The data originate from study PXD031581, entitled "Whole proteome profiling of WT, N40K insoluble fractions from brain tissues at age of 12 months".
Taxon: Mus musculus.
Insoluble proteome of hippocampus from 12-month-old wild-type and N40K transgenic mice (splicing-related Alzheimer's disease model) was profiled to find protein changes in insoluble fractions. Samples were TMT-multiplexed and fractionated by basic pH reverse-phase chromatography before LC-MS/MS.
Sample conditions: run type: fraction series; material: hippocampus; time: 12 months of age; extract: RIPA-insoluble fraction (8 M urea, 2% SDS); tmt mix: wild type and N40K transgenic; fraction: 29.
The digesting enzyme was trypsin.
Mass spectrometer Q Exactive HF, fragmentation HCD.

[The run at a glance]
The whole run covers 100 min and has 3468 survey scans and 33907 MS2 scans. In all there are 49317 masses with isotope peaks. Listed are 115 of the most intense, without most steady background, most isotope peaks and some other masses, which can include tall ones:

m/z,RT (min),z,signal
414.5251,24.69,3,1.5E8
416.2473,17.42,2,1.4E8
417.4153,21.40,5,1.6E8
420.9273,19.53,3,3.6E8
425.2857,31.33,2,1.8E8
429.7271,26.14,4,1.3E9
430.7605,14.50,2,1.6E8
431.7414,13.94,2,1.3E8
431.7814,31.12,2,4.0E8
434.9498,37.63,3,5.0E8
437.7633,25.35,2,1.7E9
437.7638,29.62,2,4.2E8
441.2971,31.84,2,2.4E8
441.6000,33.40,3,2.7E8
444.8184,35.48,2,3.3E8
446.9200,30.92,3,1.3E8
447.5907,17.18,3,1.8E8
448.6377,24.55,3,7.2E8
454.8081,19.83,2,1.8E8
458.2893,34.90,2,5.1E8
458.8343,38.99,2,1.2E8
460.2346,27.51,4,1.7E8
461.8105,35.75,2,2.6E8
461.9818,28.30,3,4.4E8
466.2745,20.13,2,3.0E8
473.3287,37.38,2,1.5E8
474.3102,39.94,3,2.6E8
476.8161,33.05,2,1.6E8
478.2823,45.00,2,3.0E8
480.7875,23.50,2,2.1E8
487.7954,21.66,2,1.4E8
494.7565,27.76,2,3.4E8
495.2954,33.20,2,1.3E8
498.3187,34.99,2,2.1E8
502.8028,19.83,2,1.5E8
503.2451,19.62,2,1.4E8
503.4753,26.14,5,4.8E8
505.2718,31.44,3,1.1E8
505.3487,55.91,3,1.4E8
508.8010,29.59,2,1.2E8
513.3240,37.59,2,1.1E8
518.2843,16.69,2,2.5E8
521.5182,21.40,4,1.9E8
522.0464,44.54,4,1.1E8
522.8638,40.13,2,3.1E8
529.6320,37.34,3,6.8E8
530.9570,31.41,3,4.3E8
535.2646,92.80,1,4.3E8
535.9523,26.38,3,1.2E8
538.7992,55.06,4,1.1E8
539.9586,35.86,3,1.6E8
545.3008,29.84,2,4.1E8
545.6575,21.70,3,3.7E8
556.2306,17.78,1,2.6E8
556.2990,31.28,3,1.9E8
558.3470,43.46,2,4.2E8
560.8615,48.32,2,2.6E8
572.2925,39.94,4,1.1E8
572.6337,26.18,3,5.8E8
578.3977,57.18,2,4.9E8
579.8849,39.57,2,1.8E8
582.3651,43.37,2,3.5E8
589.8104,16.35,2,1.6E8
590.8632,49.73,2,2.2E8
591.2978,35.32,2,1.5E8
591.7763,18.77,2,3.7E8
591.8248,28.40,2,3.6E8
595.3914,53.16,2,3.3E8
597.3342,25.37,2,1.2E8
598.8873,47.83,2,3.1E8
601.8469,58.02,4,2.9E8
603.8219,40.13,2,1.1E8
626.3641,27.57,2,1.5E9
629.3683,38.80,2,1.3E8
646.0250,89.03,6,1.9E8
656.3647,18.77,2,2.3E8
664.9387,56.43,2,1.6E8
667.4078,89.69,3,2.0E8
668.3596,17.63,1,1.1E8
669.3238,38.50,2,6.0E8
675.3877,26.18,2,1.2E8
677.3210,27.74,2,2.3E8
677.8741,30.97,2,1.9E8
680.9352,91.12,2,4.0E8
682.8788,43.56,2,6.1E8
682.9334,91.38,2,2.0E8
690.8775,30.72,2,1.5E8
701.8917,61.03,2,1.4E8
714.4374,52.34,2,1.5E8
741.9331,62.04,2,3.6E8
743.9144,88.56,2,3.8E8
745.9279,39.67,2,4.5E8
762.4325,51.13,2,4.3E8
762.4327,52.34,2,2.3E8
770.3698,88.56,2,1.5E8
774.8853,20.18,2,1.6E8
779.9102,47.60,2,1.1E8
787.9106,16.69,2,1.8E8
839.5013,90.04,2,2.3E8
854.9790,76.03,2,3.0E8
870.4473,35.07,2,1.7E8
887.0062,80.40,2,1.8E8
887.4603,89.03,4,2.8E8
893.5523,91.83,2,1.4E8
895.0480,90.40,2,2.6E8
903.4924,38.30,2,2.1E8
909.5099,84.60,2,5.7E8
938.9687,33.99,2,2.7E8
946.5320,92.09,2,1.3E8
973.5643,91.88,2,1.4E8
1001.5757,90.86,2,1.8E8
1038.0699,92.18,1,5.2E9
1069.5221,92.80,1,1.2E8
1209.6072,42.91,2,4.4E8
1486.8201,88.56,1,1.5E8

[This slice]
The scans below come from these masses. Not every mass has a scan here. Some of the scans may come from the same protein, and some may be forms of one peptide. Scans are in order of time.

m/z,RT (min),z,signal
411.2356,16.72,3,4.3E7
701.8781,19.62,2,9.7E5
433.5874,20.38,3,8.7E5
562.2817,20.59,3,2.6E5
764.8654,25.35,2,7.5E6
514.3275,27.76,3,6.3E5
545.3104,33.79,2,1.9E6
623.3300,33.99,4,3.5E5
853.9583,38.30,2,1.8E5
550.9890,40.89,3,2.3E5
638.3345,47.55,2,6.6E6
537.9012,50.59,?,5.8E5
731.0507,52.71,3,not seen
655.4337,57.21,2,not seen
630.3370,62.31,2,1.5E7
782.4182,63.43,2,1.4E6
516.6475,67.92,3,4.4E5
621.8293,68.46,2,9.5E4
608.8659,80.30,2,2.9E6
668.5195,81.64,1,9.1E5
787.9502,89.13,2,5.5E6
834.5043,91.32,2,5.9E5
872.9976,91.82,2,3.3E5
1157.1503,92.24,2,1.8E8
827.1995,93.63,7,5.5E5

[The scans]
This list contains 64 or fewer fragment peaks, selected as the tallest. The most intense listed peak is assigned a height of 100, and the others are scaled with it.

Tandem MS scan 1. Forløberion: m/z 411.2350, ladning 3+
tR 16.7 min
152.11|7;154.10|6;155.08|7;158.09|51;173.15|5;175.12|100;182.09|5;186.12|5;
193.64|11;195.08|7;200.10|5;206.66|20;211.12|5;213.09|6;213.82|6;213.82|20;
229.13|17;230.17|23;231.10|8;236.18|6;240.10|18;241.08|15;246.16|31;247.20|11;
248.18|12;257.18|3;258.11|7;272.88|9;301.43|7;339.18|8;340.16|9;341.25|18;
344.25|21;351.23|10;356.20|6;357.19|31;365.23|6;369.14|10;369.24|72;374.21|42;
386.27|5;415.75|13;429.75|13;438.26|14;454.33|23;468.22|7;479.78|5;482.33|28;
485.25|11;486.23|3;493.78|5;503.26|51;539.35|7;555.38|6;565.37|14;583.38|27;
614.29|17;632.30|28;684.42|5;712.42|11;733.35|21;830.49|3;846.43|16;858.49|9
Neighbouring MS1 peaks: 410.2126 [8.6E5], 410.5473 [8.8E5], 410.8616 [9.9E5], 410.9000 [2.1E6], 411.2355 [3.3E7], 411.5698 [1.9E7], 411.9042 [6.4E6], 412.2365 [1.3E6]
Leading candidate: [TMT6plex]-RITEEQAR
Posterior probability: 0.55
Competing matches: [TMT6plex]-RLTEEQAR (confidence 0.35)
Marked peaks (top candidate):
158.09 → y1-NH3
175.12 → y1
193.64 → b1^2+
200.10 → QA internal
213.09 → TE-H2O internal
229.13 → y2-NH3
230.17 → cleaved tag
231.10 → TE internal
240.10 → EQ-H2O internal
246.16 → y2
258.11 → EQ internal
356.20 → y3-H2O
357.19 → y3-NH3
365.23 → b4^2+
374.21 → y3
386.27 → b1
429.75 → b5^2+
482.33 → b2-NH3
485.25 → y4-H2O
486.23 → y4-NH3
493.78 → b6^2+
503.26 → y4
583.38 → b3-NH3
614.29 → y5-H2O
632.30 → y5
712.42 → b4-NH3
733.35 → y6
830.49 → a5
846.43 → y7
858.49 → b5

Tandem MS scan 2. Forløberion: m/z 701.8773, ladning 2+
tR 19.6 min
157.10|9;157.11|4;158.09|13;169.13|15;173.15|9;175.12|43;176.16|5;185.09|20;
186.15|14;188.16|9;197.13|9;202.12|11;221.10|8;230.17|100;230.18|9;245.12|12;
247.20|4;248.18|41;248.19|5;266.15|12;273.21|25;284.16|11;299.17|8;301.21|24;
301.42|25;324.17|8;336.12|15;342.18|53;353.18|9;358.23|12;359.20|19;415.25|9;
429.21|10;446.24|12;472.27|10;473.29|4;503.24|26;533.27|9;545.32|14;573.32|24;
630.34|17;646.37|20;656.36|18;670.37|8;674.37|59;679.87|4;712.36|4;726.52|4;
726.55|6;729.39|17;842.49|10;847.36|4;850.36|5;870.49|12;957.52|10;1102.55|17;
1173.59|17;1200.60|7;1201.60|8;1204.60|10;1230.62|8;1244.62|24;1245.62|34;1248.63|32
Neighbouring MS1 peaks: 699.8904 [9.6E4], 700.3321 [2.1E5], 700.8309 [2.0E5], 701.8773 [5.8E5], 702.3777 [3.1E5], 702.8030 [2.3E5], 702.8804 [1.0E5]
Leading candidate: [TMT6plex]-AGGGTTPVSSPSR
Posterior probability: 0.99
Marked peaks:
157.11 → y1-H2O
158.09 → y1-NH3
175.12 → y1
230.17 → cleaved tag
245.12 → y2-NH3
266.15 → PVS-H2O internal
273.21 → a1
284.16 → PVS internal
301.21 → b1
342.18 → y3-NH3
358.23 → b2
359.20 → y3
415.25 → b3
429.21 → y4-NH3
446.24 → y4
472.27 → b4
533.27 → y5
545.32 → a5
573.32 → b5
646.37 → a6
656.36 → b6-H2O
674.37 → b6
712.36 → y7-NH3
729.39 → y7
842.49 → a8
870.49 → b8
957.52 → b9
1102.55 → y12

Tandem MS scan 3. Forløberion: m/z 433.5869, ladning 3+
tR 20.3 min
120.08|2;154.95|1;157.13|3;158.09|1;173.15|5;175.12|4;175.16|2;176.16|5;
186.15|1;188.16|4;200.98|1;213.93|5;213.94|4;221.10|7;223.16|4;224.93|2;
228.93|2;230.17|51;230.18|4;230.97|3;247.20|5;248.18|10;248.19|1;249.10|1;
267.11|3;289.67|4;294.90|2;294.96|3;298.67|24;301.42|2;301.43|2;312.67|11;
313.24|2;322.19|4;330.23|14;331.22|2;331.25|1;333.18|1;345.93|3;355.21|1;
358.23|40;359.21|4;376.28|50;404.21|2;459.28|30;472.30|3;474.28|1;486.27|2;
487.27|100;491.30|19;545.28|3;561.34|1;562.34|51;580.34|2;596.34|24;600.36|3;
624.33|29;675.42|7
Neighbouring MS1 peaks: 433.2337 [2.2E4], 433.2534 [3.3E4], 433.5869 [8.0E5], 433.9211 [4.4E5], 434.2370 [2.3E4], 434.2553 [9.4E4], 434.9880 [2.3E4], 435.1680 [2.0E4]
Leading candidate: [TMT6plex]-QEHIADK[TMT6plex]
Posterior probability: 0.99
Marked peaks:
230.17 → cleaved tag
249.10 → EH-H2O internal
267.11 → EH internal
312.67 → b3^2+
322.19 → HIA internal
330.23 → a1
358.23 → b1
376.28 → y1
459.28 → a2
474.28 → y2-NH3
487.27 → b2
491.30 → y2
562.34 → y3
596.34 → a3
624.33 → b3
675.42 → y4

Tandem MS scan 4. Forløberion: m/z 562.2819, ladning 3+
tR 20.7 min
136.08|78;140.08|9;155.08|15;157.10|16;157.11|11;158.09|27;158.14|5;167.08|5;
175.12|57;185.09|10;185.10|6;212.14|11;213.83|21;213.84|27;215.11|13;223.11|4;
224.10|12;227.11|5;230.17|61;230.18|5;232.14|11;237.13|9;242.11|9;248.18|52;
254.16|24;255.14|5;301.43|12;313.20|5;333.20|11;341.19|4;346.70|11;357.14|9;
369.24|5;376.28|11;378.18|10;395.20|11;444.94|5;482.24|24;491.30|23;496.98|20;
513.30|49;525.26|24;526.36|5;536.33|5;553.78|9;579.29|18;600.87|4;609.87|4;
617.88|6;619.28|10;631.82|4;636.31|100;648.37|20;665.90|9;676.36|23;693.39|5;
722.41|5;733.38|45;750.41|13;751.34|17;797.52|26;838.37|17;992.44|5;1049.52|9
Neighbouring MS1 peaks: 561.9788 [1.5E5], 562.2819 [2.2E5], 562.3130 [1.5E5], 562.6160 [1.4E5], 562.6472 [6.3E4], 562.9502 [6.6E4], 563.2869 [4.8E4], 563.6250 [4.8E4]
Leading candidate: [TMT6plex]-RSGYGPSDGPSYGR
Posterior probability: 0.99
Marked peaks:
136.08 → imm Y
155.08 → GP internal
157.10 → PS-CO internal
157.11 → y1-H2O
158.09 → y1-NH3
167.08 → PS-H2O internal
175.12 → y1
185.09 → PS internal
215.11 → y2-NH3
224.10 → GPS-H2O internal
230.17 → cleaved tag
232.14 → y2
242.11 → GPS internal
357.14 → GPSD internal
378.18 → y3-NH3
395.20 → y3
482.24 → y4
513.30 → b3-NH3
525.26 → b8^2+
553.78 → b9^2+
579.29 → y5
619.28 → y6-NH3
636.31 → y6
676.36 → b4-NH3
693.39 → b4
722.41 → a5
733.38 → b5-NH3
750.41 → b5
751.34 → y7
838.37 → y8
992.44 → y10
1049.52 → b8

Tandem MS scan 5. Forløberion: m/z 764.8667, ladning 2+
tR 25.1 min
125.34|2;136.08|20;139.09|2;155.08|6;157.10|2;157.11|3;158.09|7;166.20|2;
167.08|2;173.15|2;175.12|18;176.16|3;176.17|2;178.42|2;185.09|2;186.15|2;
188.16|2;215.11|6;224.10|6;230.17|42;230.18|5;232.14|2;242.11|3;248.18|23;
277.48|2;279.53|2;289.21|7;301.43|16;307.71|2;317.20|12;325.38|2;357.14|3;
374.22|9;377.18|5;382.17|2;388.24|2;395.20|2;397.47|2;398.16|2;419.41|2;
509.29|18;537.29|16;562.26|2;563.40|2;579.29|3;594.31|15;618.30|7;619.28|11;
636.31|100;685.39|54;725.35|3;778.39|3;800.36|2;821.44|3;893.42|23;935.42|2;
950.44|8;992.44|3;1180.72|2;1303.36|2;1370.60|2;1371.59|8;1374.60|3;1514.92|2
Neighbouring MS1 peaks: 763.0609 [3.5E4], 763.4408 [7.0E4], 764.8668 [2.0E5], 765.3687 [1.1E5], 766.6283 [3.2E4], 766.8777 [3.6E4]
Against scan 4, this peptide measures about 156.11 Da lighter. Recurring here: scan 4's y1, y2, y3, y5, y6 and y10. Moved by the same mass: that scan's b4 to 537.29 (b3 here), b5 to 594.31 (b4 here), b8 to 893.42 (b7 here).
Leading candidate: [TMT6plex]-SGYGPSDGPSYGR
Posterior probability: 0.99
Marked peaks:
136.08 → imm Y
155.08 → GP internal
157.10 → PS-CO internal
157.11 → y1-H2O
158.09 → y1-NH3
167.08 → PS-H2O internal
175.12 → y1
185.09 → PS internal
215.11 → y2-NH3
224.10 → GPS-H2O internal
230.17 → cleaved tag
232.14 → y2
242.11 → GPS internal
289.21 → a1
317.20 → b1
357.14 → GPSD internal
374.22 → b2
395.20 → y3
509.29 → a3
537.29 → b3
562.26 → y5-NH3
579.29 → y5
594.31 → b4
618.30 → y6-H2O
619.28 → y6-NH3
636.31 → y6
778.39 → b6
893.42 → b7
935.42 → y9
950.44 → b8
992.44 → y10

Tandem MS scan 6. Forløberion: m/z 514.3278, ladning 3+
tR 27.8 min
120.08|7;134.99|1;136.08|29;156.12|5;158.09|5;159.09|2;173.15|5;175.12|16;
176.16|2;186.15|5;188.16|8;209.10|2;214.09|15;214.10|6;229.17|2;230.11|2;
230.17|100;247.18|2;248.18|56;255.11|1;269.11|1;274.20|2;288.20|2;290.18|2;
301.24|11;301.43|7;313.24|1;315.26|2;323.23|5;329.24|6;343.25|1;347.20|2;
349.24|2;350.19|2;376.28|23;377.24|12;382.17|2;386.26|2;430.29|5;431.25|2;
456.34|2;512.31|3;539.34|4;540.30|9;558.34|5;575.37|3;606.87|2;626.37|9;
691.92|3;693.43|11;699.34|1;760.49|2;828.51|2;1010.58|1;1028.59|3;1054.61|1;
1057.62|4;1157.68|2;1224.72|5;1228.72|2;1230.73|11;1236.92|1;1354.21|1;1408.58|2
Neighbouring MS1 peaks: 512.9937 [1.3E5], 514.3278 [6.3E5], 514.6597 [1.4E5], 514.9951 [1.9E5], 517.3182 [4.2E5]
Leading candidate: [TMT6plex]-VTQK[TMT6plex]SYK[TMT6plex]
Posterior probability: 0.98
Marked peaks:
136.08 → imm Y
230.17 → cleaved tag
301.24 → a1
329.24 → b1
376.28 → y1
430.29 → b2
539.34 → y2
558.34 → b3
606.87 → y6^2+
626.37 → y3

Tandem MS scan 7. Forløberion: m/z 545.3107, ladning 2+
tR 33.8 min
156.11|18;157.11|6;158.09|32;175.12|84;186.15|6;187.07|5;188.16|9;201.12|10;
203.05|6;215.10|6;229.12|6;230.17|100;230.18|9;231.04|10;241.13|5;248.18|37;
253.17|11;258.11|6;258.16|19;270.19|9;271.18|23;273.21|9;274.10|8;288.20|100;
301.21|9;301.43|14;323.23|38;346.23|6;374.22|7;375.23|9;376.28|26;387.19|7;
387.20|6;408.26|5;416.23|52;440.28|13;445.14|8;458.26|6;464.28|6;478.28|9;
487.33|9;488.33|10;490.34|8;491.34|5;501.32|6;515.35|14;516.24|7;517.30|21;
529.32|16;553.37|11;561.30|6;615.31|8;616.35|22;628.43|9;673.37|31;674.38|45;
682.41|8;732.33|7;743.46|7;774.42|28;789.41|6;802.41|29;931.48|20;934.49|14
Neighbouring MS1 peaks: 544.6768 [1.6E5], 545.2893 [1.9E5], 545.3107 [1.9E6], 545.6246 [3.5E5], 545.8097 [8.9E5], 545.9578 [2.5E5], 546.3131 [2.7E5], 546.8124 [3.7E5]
Leading candidate: [TMT6plex]-ADLSGELR
Posterior probability: 0.99
Marked peaks:
157.11 → y1-H2O
158.09 → y1-NH3
175.12 → y1
187.07 → GE internal
201.12 → LS internal
229.12 → DL internal
230.17 → cleaved tag
270.19 → y2-H2O
271.18 → y2-NH3
273.21 → a1
274.10 → SGE internal
288.20 → y2
301.21 → b1
387.19 → LSGE internal
416.23 → b2
501.32 → a3
529.32 → b3
561.30 → y5
616.35 → b4
673.37 → b5
674.38 → y6
774.42 → a6
789.41 → y7
802.41 → b6

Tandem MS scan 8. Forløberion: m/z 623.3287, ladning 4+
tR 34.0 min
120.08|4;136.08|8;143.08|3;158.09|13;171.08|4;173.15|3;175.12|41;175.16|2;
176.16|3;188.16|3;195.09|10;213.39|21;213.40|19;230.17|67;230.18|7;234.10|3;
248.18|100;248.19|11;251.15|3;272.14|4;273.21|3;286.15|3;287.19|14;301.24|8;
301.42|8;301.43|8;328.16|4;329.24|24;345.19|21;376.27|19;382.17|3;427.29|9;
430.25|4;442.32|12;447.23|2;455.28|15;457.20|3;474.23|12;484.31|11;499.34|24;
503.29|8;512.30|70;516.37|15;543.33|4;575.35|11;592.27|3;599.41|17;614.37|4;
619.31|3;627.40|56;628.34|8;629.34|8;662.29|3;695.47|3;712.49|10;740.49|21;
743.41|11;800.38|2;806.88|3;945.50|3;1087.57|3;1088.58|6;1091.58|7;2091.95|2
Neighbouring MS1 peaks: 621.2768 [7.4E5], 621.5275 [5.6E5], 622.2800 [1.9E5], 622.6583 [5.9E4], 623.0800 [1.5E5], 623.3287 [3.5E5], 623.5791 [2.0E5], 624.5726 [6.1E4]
Leading candidate: no reliable match

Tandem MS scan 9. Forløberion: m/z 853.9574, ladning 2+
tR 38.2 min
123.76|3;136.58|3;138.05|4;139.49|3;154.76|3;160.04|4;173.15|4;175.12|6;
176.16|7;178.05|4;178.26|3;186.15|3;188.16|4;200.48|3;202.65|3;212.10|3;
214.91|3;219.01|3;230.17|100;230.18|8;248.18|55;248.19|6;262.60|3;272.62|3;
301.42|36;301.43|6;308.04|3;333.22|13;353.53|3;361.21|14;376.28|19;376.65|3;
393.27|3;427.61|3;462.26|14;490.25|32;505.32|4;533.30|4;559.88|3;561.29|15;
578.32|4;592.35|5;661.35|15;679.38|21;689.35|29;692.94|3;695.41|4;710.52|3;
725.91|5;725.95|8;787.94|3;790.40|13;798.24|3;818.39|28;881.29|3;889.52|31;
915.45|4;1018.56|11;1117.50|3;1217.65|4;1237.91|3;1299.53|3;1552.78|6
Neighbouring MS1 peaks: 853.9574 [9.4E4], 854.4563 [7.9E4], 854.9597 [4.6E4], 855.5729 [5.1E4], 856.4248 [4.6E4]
Leading candidate: [TMT6plex]-MEAQEPLSSEK[TMT6plex]
Posterior probability: 0.99
Marked peaks:
230.17 → cleaved tag
333.22 → a1
361.21 → b1
376.28 → y1
462.26 → a2
490.25 → b2
505.32 → y2
533.30 → a3
561.29 → b3
592.35 → y3
661.35 → a4
679.38 → y4
689.35 → b4
790.40 → a5
818.39 → b5
889.52 → y6
915.45 → b6
1018.56 → y7
1217.65 → y9

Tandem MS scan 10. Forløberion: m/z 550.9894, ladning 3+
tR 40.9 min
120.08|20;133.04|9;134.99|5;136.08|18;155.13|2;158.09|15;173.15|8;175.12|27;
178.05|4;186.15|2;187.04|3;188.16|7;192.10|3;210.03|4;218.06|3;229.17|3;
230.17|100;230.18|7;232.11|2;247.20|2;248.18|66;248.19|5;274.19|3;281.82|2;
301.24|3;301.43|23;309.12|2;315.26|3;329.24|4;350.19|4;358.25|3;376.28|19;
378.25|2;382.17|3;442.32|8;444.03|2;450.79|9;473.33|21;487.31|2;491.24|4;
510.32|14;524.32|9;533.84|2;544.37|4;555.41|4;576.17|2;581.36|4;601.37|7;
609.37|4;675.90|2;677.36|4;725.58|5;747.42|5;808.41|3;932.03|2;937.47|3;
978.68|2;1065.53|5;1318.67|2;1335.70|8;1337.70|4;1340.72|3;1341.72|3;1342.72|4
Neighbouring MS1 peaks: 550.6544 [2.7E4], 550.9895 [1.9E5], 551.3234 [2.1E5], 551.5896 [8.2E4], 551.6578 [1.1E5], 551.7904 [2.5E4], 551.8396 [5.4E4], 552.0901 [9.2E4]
Leading candidate: [TMT6plex]-K[TMT6plex]QGAGFLGC[Carbamidomethyl]VR
Posterior probability: 0.99
Marked peaks:
120.08 → imm F
133.04 → imm C(cam)
158.09 → y1-NH3
175.12 → y1
230.17 → cleaved tag
274.19 → y2
358.25 → b2^2+
450.79 → b5^2+
491.24 → y4
524.32 → b6^2+
609.37 → b8^2+
808.41 → y7

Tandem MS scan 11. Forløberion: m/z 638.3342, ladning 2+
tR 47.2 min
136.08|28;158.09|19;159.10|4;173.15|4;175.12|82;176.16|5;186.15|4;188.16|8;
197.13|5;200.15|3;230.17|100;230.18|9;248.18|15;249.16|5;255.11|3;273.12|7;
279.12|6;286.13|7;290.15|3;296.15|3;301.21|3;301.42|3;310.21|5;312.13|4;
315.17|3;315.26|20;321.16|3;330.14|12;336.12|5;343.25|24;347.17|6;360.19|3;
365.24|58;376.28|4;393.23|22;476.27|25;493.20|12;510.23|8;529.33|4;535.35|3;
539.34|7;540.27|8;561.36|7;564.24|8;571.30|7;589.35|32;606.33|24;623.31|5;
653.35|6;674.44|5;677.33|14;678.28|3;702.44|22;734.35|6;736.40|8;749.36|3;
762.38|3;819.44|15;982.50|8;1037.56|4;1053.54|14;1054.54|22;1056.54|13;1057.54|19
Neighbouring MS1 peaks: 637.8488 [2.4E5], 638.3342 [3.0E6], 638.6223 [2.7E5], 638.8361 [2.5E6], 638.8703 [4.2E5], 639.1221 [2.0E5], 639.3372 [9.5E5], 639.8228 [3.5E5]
Leading candidate: [TMT6plex]-YM[Oxidation]LLYGDR
Posterior probability: 0.99
Marked peaks:
136.08 → imm Y
158.09 → y1-NH3
175.12 → y1
230.17 → cleaved tag
273.12 → y2-NH3
290.15 → y2
330.14 → y3-NH3
336.12 → YGD internal
347.17 → y3
360.19 → y6-NH3^2+
365.24 → a1
393.23 → b1
476.27 → b2-CH4SO
493.20 → y4-NH3
510.23 → y4
540.27 → b2
589.35 → b3-CH4SO
606.33 → parent-CH4SO^2+
623.31 → y5
653.35 → b3
702.44 → b4-CH4SO
736.40 → y6
819.44 → y7-CH4SO

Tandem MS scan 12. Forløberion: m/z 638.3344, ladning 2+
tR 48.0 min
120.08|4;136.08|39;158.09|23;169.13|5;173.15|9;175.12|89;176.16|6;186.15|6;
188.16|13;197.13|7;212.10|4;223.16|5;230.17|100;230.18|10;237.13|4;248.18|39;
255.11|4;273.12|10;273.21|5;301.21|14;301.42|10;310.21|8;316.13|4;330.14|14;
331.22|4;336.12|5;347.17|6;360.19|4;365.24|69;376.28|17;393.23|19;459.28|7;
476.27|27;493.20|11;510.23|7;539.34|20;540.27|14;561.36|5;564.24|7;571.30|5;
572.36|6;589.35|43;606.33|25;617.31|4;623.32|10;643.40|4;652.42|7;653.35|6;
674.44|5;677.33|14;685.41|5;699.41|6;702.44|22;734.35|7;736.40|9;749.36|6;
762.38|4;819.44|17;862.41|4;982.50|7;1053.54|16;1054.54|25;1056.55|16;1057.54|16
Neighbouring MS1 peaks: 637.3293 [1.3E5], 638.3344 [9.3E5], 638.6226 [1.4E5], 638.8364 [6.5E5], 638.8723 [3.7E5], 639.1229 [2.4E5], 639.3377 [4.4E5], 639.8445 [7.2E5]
Same precursor as scan 11. The peaks in common include scan 11's b1, b2, b3, y1, y3, y4, y5 and y6.
Leading candidate: [TMT6plex]-YM[Oxidation]LLYGDR
Posterior probability: 0.99
Marked peaks:
136.08 → imm Y
158.09 → y1-NH3
175.12 → y1
230.17 → cleaved tag
273.12 → y2-NH3
330.14 → y3-NH3
336.12 → YGD internal
347.17 → y3
360.19 → y6-NH3^2+
365.24 → a1
393.23 → b1
476.27 → b2-CH4SO
493.20 → y4-NH3
510.23 → y4
540.27 → b2
589.35 → b3-CH4SO
606.33 → parent-CH4SO^2+
623.32 → y5
653.35 → b3
702.44 → b4-CH4SO
736.40 → y6
819.44 → y7-CH4SO

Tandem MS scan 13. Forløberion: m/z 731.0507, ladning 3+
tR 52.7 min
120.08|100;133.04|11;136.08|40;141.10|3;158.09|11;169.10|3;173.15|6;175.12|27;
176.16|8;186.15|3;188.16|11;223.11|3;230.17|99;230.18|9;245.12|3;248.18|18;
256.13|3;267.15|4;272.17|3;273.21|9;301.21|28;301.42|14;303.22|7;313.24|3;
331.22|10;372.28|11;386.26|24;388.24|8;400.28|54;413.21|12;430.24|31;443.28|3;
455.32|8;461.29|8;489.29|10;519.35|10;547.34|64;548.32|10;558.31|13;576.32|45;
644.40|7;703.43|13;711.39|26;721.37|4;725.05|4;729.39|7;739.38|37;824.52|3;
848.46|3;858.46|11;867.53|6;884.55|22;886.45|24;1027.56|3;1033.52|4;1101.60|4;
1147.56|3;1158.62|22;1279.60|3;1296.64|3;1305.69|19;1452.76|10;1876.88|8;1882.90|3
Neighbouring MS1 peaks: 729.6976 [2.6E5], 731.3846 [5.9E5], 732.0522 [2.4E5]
Leading candidate: [TMT6plex]-TGTSYFFGGC[Carbamidomethyl]PK[TMT6plex]PASR
Posterior probability: 0.99
Marked peaks:
120.08 → imm F
133.04 → imm C(cam)
136.08 → imm Y
141.10 → PA-CO internal
158.09 → y1-NH3
169.10 → PA internal
175.12 → y1
230.17 → cleaved tag
245.12 → y2-NH3
256.13 → PAS internal
303.22 → a1
331.22 → b1
388.24 → b2
413.21 → y4-NH3
430.24 → y4
455.32 → PK[TMT6plex] internal
461.29 → a3
489.29 → b3
548.32 → a4
558.31 → b4-H2O
576.32 → b4
711.39 → a5
721.37 → b5-H2O
725.05 → parent-H2O^3+
739.38 → b5
858.46 → a6
867.53 → y6-NH3
884.55 → y6
886.45 → b6
1027.56 → y7-NH3
1033.52 → b7
1101.60 → y8
1147.56 → b9
1158.62 → y9
1305.69 → y10
1452.76 → y11

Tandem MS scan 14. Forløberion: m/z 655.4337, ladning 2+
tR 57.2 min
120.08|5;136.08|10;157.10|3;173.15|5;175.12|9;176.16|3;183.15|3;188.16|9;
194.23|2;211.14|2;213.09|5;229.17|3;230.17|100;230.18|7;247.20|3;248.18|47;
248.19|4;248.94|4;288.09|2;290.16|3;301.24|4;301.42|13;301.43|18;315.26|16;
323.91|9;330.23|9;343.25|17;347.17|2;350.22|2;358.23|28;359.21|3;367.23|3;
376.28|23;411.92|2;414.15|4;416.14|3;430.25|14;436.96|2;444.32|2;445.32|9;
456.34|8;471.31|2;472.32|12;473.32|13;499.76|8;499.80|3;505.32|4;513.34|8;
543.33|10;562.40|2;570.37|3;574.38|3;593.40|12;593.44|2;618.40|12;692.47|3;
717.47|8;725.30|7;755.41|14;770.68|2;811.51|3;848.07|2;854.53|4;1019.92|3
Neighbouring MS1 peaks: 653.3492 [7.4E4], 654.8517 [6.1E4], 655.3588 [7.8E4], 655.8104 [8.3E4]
Leading candidate: [TMT6plex]-IIHVLEK[TMT6plex]
Posterior probability: 0.99
Marked peaks:
230.17 → cleaved tag
315.26 → a1
343.25 → b1
376.28 → y1
456.34 → b2
505.32 → y2
593.40 → b3
618.40 → y3
692.47 → b4
717.47 → y4
854.53 → y5

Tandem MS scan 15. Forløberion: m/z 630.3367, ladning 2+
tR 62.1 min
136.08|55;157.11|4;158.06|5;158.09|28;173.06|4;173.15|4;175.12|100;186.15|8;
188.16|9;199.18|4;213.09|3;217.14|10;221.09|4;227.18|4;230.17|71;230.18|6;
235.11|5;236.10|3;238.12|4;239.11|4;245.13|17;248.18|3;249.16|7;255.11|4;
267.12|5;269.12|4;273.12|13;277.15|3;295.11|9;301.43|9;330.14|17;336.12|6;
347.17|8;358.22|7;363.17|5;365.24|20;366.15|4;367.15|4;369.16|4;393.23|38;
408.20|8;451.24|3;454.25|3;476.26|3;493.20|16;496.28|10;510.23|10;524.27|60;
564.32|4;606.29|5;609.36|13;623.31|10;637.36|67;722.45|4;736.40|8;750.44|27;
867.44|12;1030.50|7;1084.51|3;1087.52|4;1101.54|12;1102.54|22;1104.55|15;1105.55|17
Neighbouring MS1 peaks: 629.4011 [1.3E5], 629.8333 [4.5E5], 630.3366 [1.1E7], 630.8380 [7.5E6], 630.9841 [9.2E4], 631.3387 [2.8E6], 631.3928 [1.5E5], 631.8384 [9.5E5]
Relative to scan 11, this peptide measures about 16.00 Da lighter. The peaks in common include that scan's b1, y1, y3, y4, y5 and y6. Moved by the same mass: that scan's b2 to 524.27, b3 to 637.36.
Leading candidate: [TMT6plex]-YMLLYGDR
Posterior probability: 0.99
Marked peaks:
136.08 → imm Y
157.11 → y1-H2O
158.09 → y1-NH3
173.06 → GD internal
175.12 → y1
199.18 → LL-CO internal
217.14 → ML-CO internal
221.09 → YG internal
227.18 → LL internal
230.17 → cleaved tag
245.13 → ML internal
249.16 → LY-CO internal
273.12 → y2-NH3
277.15 → LY internal
330.14 → y3-NH3
336.12 → YGD internal
347.17 → y3
358.22 → MLL internal
365.24 → a1
393.23 → b1
493.20 → y4-NH3
496.28 → a2
510.23 → y4
524.27 → b2
606.29 → y5-NH3
609.36 → a3
623.31 → y5
637.36 → b3
722.45 → a4
736.40 → y6
750.44 → b4
867.44 → y7

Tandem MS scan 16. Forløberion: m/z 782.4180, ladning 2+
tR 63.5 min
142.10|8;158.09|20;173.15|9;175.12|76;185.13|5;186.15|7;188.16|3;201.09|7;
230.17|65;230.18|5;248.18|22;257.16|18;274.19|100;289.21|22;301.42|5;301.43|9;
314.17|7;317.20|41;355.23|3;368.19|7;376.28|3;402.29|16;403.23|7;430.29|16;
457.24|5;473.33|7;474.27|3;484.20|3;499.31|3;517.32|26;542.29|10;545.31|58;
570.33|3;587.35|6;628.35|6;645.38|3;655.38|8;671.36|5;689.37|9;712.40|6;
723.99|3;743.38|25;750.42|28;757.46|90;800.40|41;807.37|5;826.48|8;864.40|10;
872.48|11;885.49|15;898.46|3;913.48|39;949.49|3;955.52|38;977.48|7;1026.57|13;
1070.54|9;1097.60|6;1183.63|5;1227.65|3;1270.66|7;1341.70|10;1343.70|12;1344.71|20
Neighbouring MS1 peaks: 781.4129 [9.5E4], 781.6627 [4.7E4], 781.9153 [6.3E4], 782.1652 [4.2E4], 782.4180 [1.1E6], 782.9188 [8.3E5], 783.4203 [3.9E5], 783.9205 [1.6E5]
Leading candidate: [TMT6plex]-SLDM[Oxidation]DGIIAEVR
Posterior probability: 0.99
Marked peaks:
158.09 → y1-NH3
175.12 → y1
185.13 → IA internal
201.09 → AE internal
230.17 → cleaved tag
257.16 → y2-NH3
274.19 → y2
289.21 → a1
314.17 → IAE internal
317.20 → b1
355.23 → GIIA internal
402.29 → a2
403.23 → y3
430.29 → b2
457.24 → y4-NH3
474.27 → y4
517.32 → a3
545.31 → b3
570.33 → y5-NH3
587.35 → y5
628.35 → b4-CH4SO
743.38 → b5-CH4SO
750.42 → parent-CH4SO^2+
757.46 → y7
800.40 → b6-CH4SO
807.37 → b5
864.40 → b6
872.48 → y8
913.48 → b7-CH4SO
949.49 → a7
955.52 → y9-CH4SO
977.48 → b7
1026.57 → b8-CH4SO
1070.54 → y10-CH4SO
1097.60 → b9-CH4SO
1183.63 → y11-CH4SO

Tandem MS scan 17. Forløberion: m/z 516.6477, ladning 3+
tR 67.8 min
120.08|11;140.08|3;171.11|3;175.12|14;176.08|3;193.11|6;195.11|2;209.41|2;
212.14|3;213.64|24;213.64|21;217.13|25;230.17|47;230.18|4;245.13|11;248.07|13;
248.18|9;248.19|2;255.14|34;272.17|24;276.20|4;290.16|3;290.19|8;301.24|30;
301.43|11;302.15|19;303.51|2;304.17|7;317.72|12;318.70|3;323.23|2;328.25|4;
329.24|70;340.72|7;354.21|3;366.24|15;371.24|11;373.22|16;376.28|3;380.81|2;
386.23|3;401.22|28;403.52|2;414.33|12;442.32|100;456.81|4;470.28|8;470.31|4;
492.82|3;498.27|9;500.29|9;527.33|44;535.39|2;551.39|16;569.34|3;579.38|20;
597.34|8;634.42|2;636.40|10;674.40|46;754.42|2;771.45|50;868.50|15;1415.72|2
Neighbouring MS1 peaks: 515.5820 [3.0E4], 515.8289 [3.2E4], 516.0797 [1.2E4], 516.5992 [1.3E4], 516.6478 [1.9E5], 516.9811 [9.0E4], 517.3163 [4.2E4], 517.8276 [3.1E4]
Leading candidate: [TMT6plex]-VLHTPPFGVVPR
Posterior probability: 0.99
Marked peaks:
120.08 → imm F
175.12 → y1
195.11 → PP internal
217.13 → PF-CO internal
230.17 → cleaved tag
245.13 → PF internal
255.14 → y2-NH3
272.17 → y2
290.19 → b3^2+
301.24 → a1
302.15 → PFG internal
304.17 → FGV internal
329.24 → b1
340.72 → b4^2+
354.21 → y3-NH3
371.24 → y3
386.23 → y7^2+
401.22 → PFGV internal
414.33 → a2
442.32 → b2
470.31 → y4
498.27 → PPFGV internal
500.29 → PFGVV internal
527.33 → y5
551.39 → a3
579.38 → b3
597.34 → PPFGVV internal
674.40 → y6
754.42 → y7-NH3
771.45 → y7
868.50 → y8

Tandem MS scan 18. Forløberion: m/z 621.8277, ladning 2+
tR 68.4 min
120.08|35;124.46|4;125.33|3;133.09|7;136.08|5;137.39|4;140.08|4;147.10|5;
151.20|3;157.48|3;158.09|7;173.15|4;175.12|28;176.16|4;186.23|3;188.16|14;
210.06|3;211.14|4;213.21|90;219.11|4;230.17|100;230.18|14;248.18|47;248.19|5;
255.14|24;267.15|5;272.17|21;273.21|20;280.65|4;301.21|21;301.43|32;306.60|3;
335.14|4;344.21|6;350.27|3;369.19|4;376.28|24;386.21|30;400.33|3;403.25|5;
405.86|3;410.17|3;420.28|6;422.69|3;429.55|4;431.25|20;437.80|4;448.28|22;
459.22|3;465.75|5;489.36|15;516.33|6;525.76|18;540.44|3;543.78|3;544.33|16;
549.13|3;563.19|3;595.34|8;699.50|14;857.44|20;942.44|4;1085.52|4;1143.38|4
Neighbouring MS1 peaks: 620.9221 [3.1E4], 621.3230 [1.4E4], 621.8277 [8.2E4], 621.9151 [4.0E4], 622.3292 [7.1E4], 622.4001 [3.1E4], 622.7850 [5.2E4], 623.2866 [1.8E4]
Leading candidate: [TMT6plex]-AFFFDNPR
Posterior probability: 0.99
Marked peaks:
120.08 → imm F
158.09 → y1-NH3
175.12 → y1
230.17 → cleaved tag
255.14 → y2-NH3
272.17 → y2
273.21 → a1
301.21 → b1
369.19 → y3-NH3
386.21 → y3
410.17 → FFD internal
420.28 → a2
448.28 → b2
595.34 → b3
857.44 → b5
942.44 → y7

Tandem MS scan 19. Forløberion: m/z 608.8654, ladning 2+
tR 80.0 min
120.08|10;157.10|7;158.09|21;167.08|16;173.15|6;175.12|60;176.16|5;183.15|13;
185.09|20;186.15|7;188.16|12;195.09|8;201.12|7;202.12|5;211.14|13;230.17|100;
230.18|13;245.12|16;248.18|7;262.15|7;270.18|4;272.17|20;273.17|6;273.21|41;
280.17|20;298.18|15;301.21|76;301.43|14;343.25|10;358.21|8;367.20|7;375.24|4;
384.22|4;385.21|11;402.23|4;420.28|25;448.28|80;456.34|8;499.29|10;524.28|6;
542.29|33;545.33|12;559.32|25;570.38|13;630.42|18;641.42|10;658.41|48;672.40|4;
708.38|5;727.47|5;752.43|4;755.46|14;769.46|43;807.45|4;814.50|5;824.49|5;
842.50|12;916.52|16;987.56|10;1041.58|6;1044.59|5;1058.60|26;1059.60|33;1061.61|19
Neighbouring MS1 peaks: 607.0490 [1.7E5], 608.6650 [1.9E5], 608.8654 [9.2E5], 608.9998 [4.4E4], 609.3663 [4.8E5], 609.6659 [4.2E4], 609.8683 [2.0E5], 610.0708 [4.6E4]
Leading candidate: [TMT6plex]-AFPLPSLSR
Posterior probability: 0.99
Marked peaks:
120.08 → imm F
157.10 → PS-CO internal
158.09 → y1-NH3
167.08 → PS-H2O internal
175.12 → y1
183.15 → PL-CO internal
185.09 → PS internal
201.12 → SL internal
211.14 → PL internal
230.17 → cleaved tag
245.12 → y2-NH3
262.15 → y2
273.21 → a1
280.17 → y5^2+
298.18 → LPS internal
301.21 → b1
358.21 → y3-NH3
375.24 → y3
385.21 → PSLS internal
420.28 → a2
448.28 → b2
542.29 → y5-NH3
545.33 → b3
559.32 → y5
630.42 → a4
658.41 → b4
672.40 → y6
727.47 → a5
752.43 → y7-NH3
755.46 → b5
769.46 → y7
814.50 → a6
824.49 → b6-H2O
842.50 → b6
916.52 → y8
Probably mixed in: [TMT6plex]-LINANMMVLGHEPR, charge 3, m/z 608.66; its peaks: y2 272.17, b2 456.34, b3 570.38, b4 641.42, y6 708.38, y7 807.45

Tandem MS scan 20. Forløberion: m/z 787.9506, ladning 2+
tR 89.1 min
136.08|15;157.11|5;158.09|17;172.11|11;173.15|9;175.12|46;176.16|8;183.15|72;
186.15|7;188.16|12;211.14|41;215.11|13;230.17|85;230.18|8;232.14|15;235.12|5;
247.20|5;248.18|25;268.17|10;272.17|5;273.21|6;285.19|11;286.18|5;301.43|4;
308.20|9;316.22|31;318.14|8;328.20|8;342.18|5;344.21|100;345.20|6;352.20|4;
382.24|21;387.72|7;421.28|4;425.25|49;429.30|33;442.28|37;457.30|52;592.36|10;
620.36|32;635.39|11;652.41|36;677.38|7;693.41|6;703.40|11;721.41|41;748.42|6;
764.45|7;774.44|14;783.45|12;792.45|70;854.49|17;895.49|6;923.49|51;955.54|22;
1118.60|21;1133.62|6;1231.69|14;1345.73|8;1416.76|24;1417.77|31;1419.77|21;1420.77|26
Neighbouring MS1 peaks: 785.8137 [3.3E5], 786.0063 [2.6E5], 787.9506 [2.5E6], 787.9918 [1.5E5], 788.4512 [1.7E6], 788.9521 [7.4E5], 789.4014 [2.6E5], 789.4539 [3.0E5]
Leading candidate: [TMT6plex]-NLYTAMPLPIGR
Posterior probability: 0.99
Marked peaks:
136.08 → imm Y
157.11 → y1-H2O
158.09 → y1-NH3
175.12 → y1
183.15 → PL-CO internal
211.14 → PL internal
215.11 → y2-NH3
230.17 → cleaved tag
232.14 → y2
268.17 → PIG internal
308.20 → PLP internal
316.22 → a1
328.20 → y3-NH3
342.18 → MPL internal
344.21 → b1
421.28 → PLPI internal
425.25 → y4-NH3
429.30 → a2
442.28 → y4
457.30 → b2
592.36 → a3
620.36 → b3
635.39 → y6-NH3
652.41 → y6
693.41 → a4
703.40 → b4-H2O
721.41 → b4
764.45 → a5
774.44 → b5-H2O
783.45 → y7
792.45 → b5
854.49 → y8
895.49 → a6
923.49 → b6
955.54 → y9
1118.60 → y10
1133.62 → b8
1231.69 → y11

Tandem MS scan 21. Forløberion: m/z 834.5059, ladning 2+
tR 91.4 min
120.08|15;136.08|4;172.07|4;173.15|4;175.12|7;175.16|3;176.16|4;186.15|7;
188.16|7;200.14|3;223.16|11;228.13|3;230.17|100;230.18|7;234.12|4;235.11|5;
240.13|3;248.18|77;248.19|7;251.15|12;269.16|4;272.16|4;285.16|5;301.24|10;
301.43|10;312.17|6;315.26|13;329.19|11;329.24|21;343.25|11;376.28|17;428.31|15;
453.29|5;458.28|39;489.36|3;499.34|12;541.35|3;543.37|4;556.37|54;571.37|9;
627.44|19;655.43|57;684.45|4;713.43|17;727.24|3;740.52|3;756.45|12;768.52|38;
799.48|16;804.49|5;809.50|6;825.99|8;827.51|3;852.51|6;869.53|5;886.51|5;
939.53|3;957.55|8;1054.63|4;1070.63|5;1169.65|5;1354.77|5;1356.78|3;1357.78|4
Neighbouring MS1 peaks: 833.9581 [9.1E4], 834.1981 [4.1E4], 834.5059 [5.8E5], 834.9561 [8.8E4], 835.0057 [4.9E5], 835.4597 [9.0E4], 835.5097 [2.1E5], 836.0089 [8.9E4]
Leading candidate: [TMT6plex]-IDILDSALLRPGR
Posterior probability: 0.99
Marked peaks:
175.12 → y1
230.17 → cleaved tag
272.16 → SAL internal
312.17 → y3-NH3
315.26 → a1
329.19 → y3
343.25 → b1
458.28 → b2
543.37 → a3
571.37 → b3
684.45 → b4
799.48 → b5
825.99 → parent-NH3^2+
852.51 → y8-NH3
869.53 → y8
886.51 → b6
939.53 → b7-H2O
957.55 → b7
1070.63 → b8

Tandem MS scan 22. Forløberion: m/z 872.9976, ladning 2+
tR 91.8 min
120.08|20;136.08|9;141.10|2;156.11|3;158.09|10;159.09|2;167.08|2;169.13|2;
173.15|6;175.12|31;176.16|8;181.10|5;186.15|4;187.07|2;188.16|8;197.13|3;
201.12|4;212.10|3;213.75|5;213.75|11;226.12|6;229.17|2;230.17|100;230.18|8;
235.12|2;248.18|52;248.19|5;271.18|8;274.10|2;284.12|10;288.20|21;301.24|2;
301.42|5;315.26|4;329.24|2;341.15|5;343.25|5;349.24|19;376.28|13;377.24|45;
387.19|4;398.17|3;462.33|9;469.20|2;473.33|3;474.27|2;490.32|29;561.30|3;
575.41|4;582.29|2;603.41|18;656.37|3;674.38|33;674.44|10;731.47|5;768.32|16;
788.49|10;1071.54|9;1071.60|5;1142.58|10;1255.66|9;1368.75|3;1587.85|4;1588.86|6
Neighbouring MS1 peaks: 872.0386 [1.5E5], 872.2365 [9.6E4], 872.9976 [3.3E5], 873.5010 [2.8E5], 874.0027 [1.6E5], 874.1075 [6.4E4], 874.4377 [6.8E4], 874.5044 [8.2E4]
Against scan 7, this peptide measures about 655.37 Da heavier. Shared peaks include scan 7's y1, y2, y5 and y6. Moved by the same mass: that scan's b2 to 1071.60 (b9 here).
Leading candidate: [TMT6plex]-FILAGGPADLSGELR
Posterior probability: 0.99
Marked peaks:
120.08 → imm F
158.09 → y1-NH3
175.12 → y1
187.07 → AD internal
201.12 → LS internal
212.10 → GGP internal
226.12 → GPA internal
230.17 → cleaved tag
271.18 → y2-NH3
274.10 → SGE internal
284.12 → PAD internal
288.20 → y2
341.15 → GPAD internal
349.24 → a1
377.24 → b1
387.19 → ADLS internal
462.33 → a2
474.27 → y4
490.32 → b2
561.30 → y5
575.41 → a3
603.41 → b3
656.37 → y6-H2O
674.38 → y6
674.44 → b4
731.47 → b5
788.49 → b6
1071.54 → y11
1071.60 → b9
1142.58 → y12
1255.66 → y13
1368.75 → y14

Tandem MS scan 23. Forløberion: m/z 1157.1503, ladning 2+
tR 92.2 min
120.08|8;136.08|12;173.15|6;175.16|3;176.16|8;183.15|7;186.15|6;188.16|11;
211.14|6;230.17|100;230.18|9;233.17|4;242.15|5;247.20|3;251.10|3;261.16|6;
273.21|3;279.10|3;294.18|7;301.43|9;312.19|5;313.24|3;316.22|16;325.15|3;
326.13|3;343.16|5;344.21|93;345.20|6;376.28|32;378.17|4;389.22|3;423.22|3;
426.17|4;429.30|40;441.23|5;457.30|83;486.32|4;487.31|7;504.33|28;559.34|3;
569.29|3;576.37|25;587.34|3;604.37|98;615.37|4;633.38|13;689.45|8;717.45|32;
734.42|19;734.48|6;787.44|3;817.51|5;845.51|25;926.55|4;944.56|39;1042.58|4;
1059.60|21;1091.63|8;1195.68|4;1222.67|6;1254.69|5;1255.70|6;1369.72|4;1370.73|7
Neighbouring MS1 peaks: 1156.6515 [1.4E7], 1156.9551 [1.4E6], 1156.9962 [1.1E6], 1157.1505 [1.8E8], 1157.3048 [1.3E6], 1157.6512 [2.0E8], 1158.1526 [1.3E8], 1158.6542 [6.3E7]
Leading candidate: [TMT6plex]-NLFIQVDYFPLTEQK[TMT6plex]
Posterior probability: 0.99
Marked peaks:
120.08 → imm F
136.08 → imm Y
183.15 → PL-CO internal
211.14 → PL internal
230.17 → cleaved tag
233.17 → LF-CO internal
242.15 → IQ internal
251.10 → DY-CO internal
261.16 → LF internal
279.10 → DY internal
294.18 → PLT-H2O internal
312.19 → PLT internal
316.22 → a1
343.16 → QVD internal
344.21 → b1
376.28 → y1
378.17 → VDY internal
389.22 → FIQ internal
426.17 → DYF internal
429.30 → a2
441.23 → PLTE internal
457.30 → b2
486.32 → y2-H2O
487.31 → y2-NH3
504.33 → y2
569.29 → PLTEQ internal
576.37 → a3
587.34 → b3-NH3
604.37 → b3
615.37 → y3-H2O
633.38 → y3
689.45 → a4
717.45 → b4
734.42 → y4
817.51 → a5
845.51 → b5
1042.58 → b7-NH3
1059.60 → b7
1091.63 → y7
1222.67 → b8
1254.69 → y8
1255.70 → y8 13C
1369.72 → b9

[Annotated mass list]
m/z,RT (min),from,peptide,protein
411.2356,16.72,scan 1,[TMT6plex]-RITEEQAR (I or L uncertain),Dlg4 (or a close relative)
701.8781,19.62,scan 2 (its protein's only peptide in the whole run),[TMT6plex]-AGGGTTPVSSPSR,Mtcl1 (rests on one peptide)
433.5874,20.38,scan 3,[TMT6plex]-QEHIADK[TMT6plex],Bcl11a (or a close relative)
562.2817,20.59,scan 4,[TMT6plex]-RSGYGPSDGPSYGR,Bag4
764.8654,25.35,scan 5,[TMT6plex]-SGYGPSDGPSYGR,Bag4
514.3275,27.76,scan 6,[TMT6plex]-VTQK[TMT6plex]SYK[TMT6plex],Krt8 (or a close relative)
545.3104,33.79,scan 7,[TMT6plex]-ADLSGELR,Dlg4 (or a close relative)
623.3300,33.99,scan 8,unlabelled,-
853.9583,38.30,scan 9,[TMT6plex]-MEAQEPLSSEK[TMT6plex],Bcl11a (or a close relative)
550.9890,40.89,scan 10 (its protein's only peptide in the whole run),[TMT6plex]-K[TMT6plex]QGAGFLGC[Carbamidomethyl]VR,Smurf1 (or a close relative) (rests on one peptide)
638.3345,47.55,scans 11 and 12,[TMT6plex]-YM[Oxidation]LLYGDR,Cntnap1
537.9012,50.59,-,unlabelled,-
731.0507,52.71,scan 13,[TMT6plex]-TGTSYFFGGC[Carbamidomethyl]PK[TMT6plex]PASR,Cntnap1
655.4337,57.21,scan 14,[TMT6plex]-IIHVLEK[TMT6plex],Bag4
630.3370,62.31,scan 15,[TMT6plex]-YMLLYGDR,Cntnap1
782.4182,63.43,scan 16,[TMT6plex]-SLDM[Oxidation]DGIIAEVR,Krt8 (or a close relative)
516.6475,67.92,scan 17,[TMT6plex]-VLHTPPFGVVPR,Bcl11a (or a close relative)
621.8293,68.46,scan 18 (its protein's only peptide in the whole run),[TMT6plex]-AFFFDNPR,Gpr137c (rests on one peptide)
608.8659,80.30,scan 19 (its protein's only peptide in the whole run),[TMT6plex]-AFPLPSLSR,Yjefn3 (rests on one peptide)
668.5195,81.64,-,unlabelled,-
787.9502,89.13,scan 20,[TMT6plex]-NLYTAMPLPIGR,Ago2
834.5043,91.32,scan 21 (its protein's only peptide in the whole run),[TMT6plex]-IDILDSALLRPGR,Psmc5 (rests on one peptide)
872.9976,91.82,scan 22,[TMT6plex]-FILAGGPADLSGELR,Dlg4 (or a close relative)
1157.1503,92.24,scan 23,[TMT6plex]-NLFIQVDYFPLTEQK[TMT6plex],Cntnap1
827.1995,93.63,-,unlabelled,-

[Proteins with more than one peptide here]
- Scans 1, 7 and 22: 3 peptides of Disks large homolog 4 (Dlg4, Q62108). These scans cover residues 340-354 and 664-671 of its 724 residues. Each could also come from a close relative.
- Scans 3, 9 and 17: 3 peptides of Isoform 5 of BCL11 transcription factor A (Bcl11a, Q9QYE3-13). These scans cover residues 124-130, 211-222 and 232-242 of its 243 residues. Each could also come from a close relative.
- Scans 4, 5 and 14: 3 peptides of BAG family molecular chaperone regulator 4 (Bag4, Q8CI61). These scans cover residues 6-19 and 383-389 of its 457 residues.
- Scans 6 and 16: 2 peptides of Keratin, type II cytoskeletal 8 (Krt8, P11679). These scans cover residues 5-11 and 259-270 of its 490 residues.
- Scans 11, 12, 13, 15 and 23: 3 peptides of Contactin-associated protein 1 (Cntnap1, O54991). These scans cover residues 101-108, 479-494 and 1155-1169 of its 1385 residues.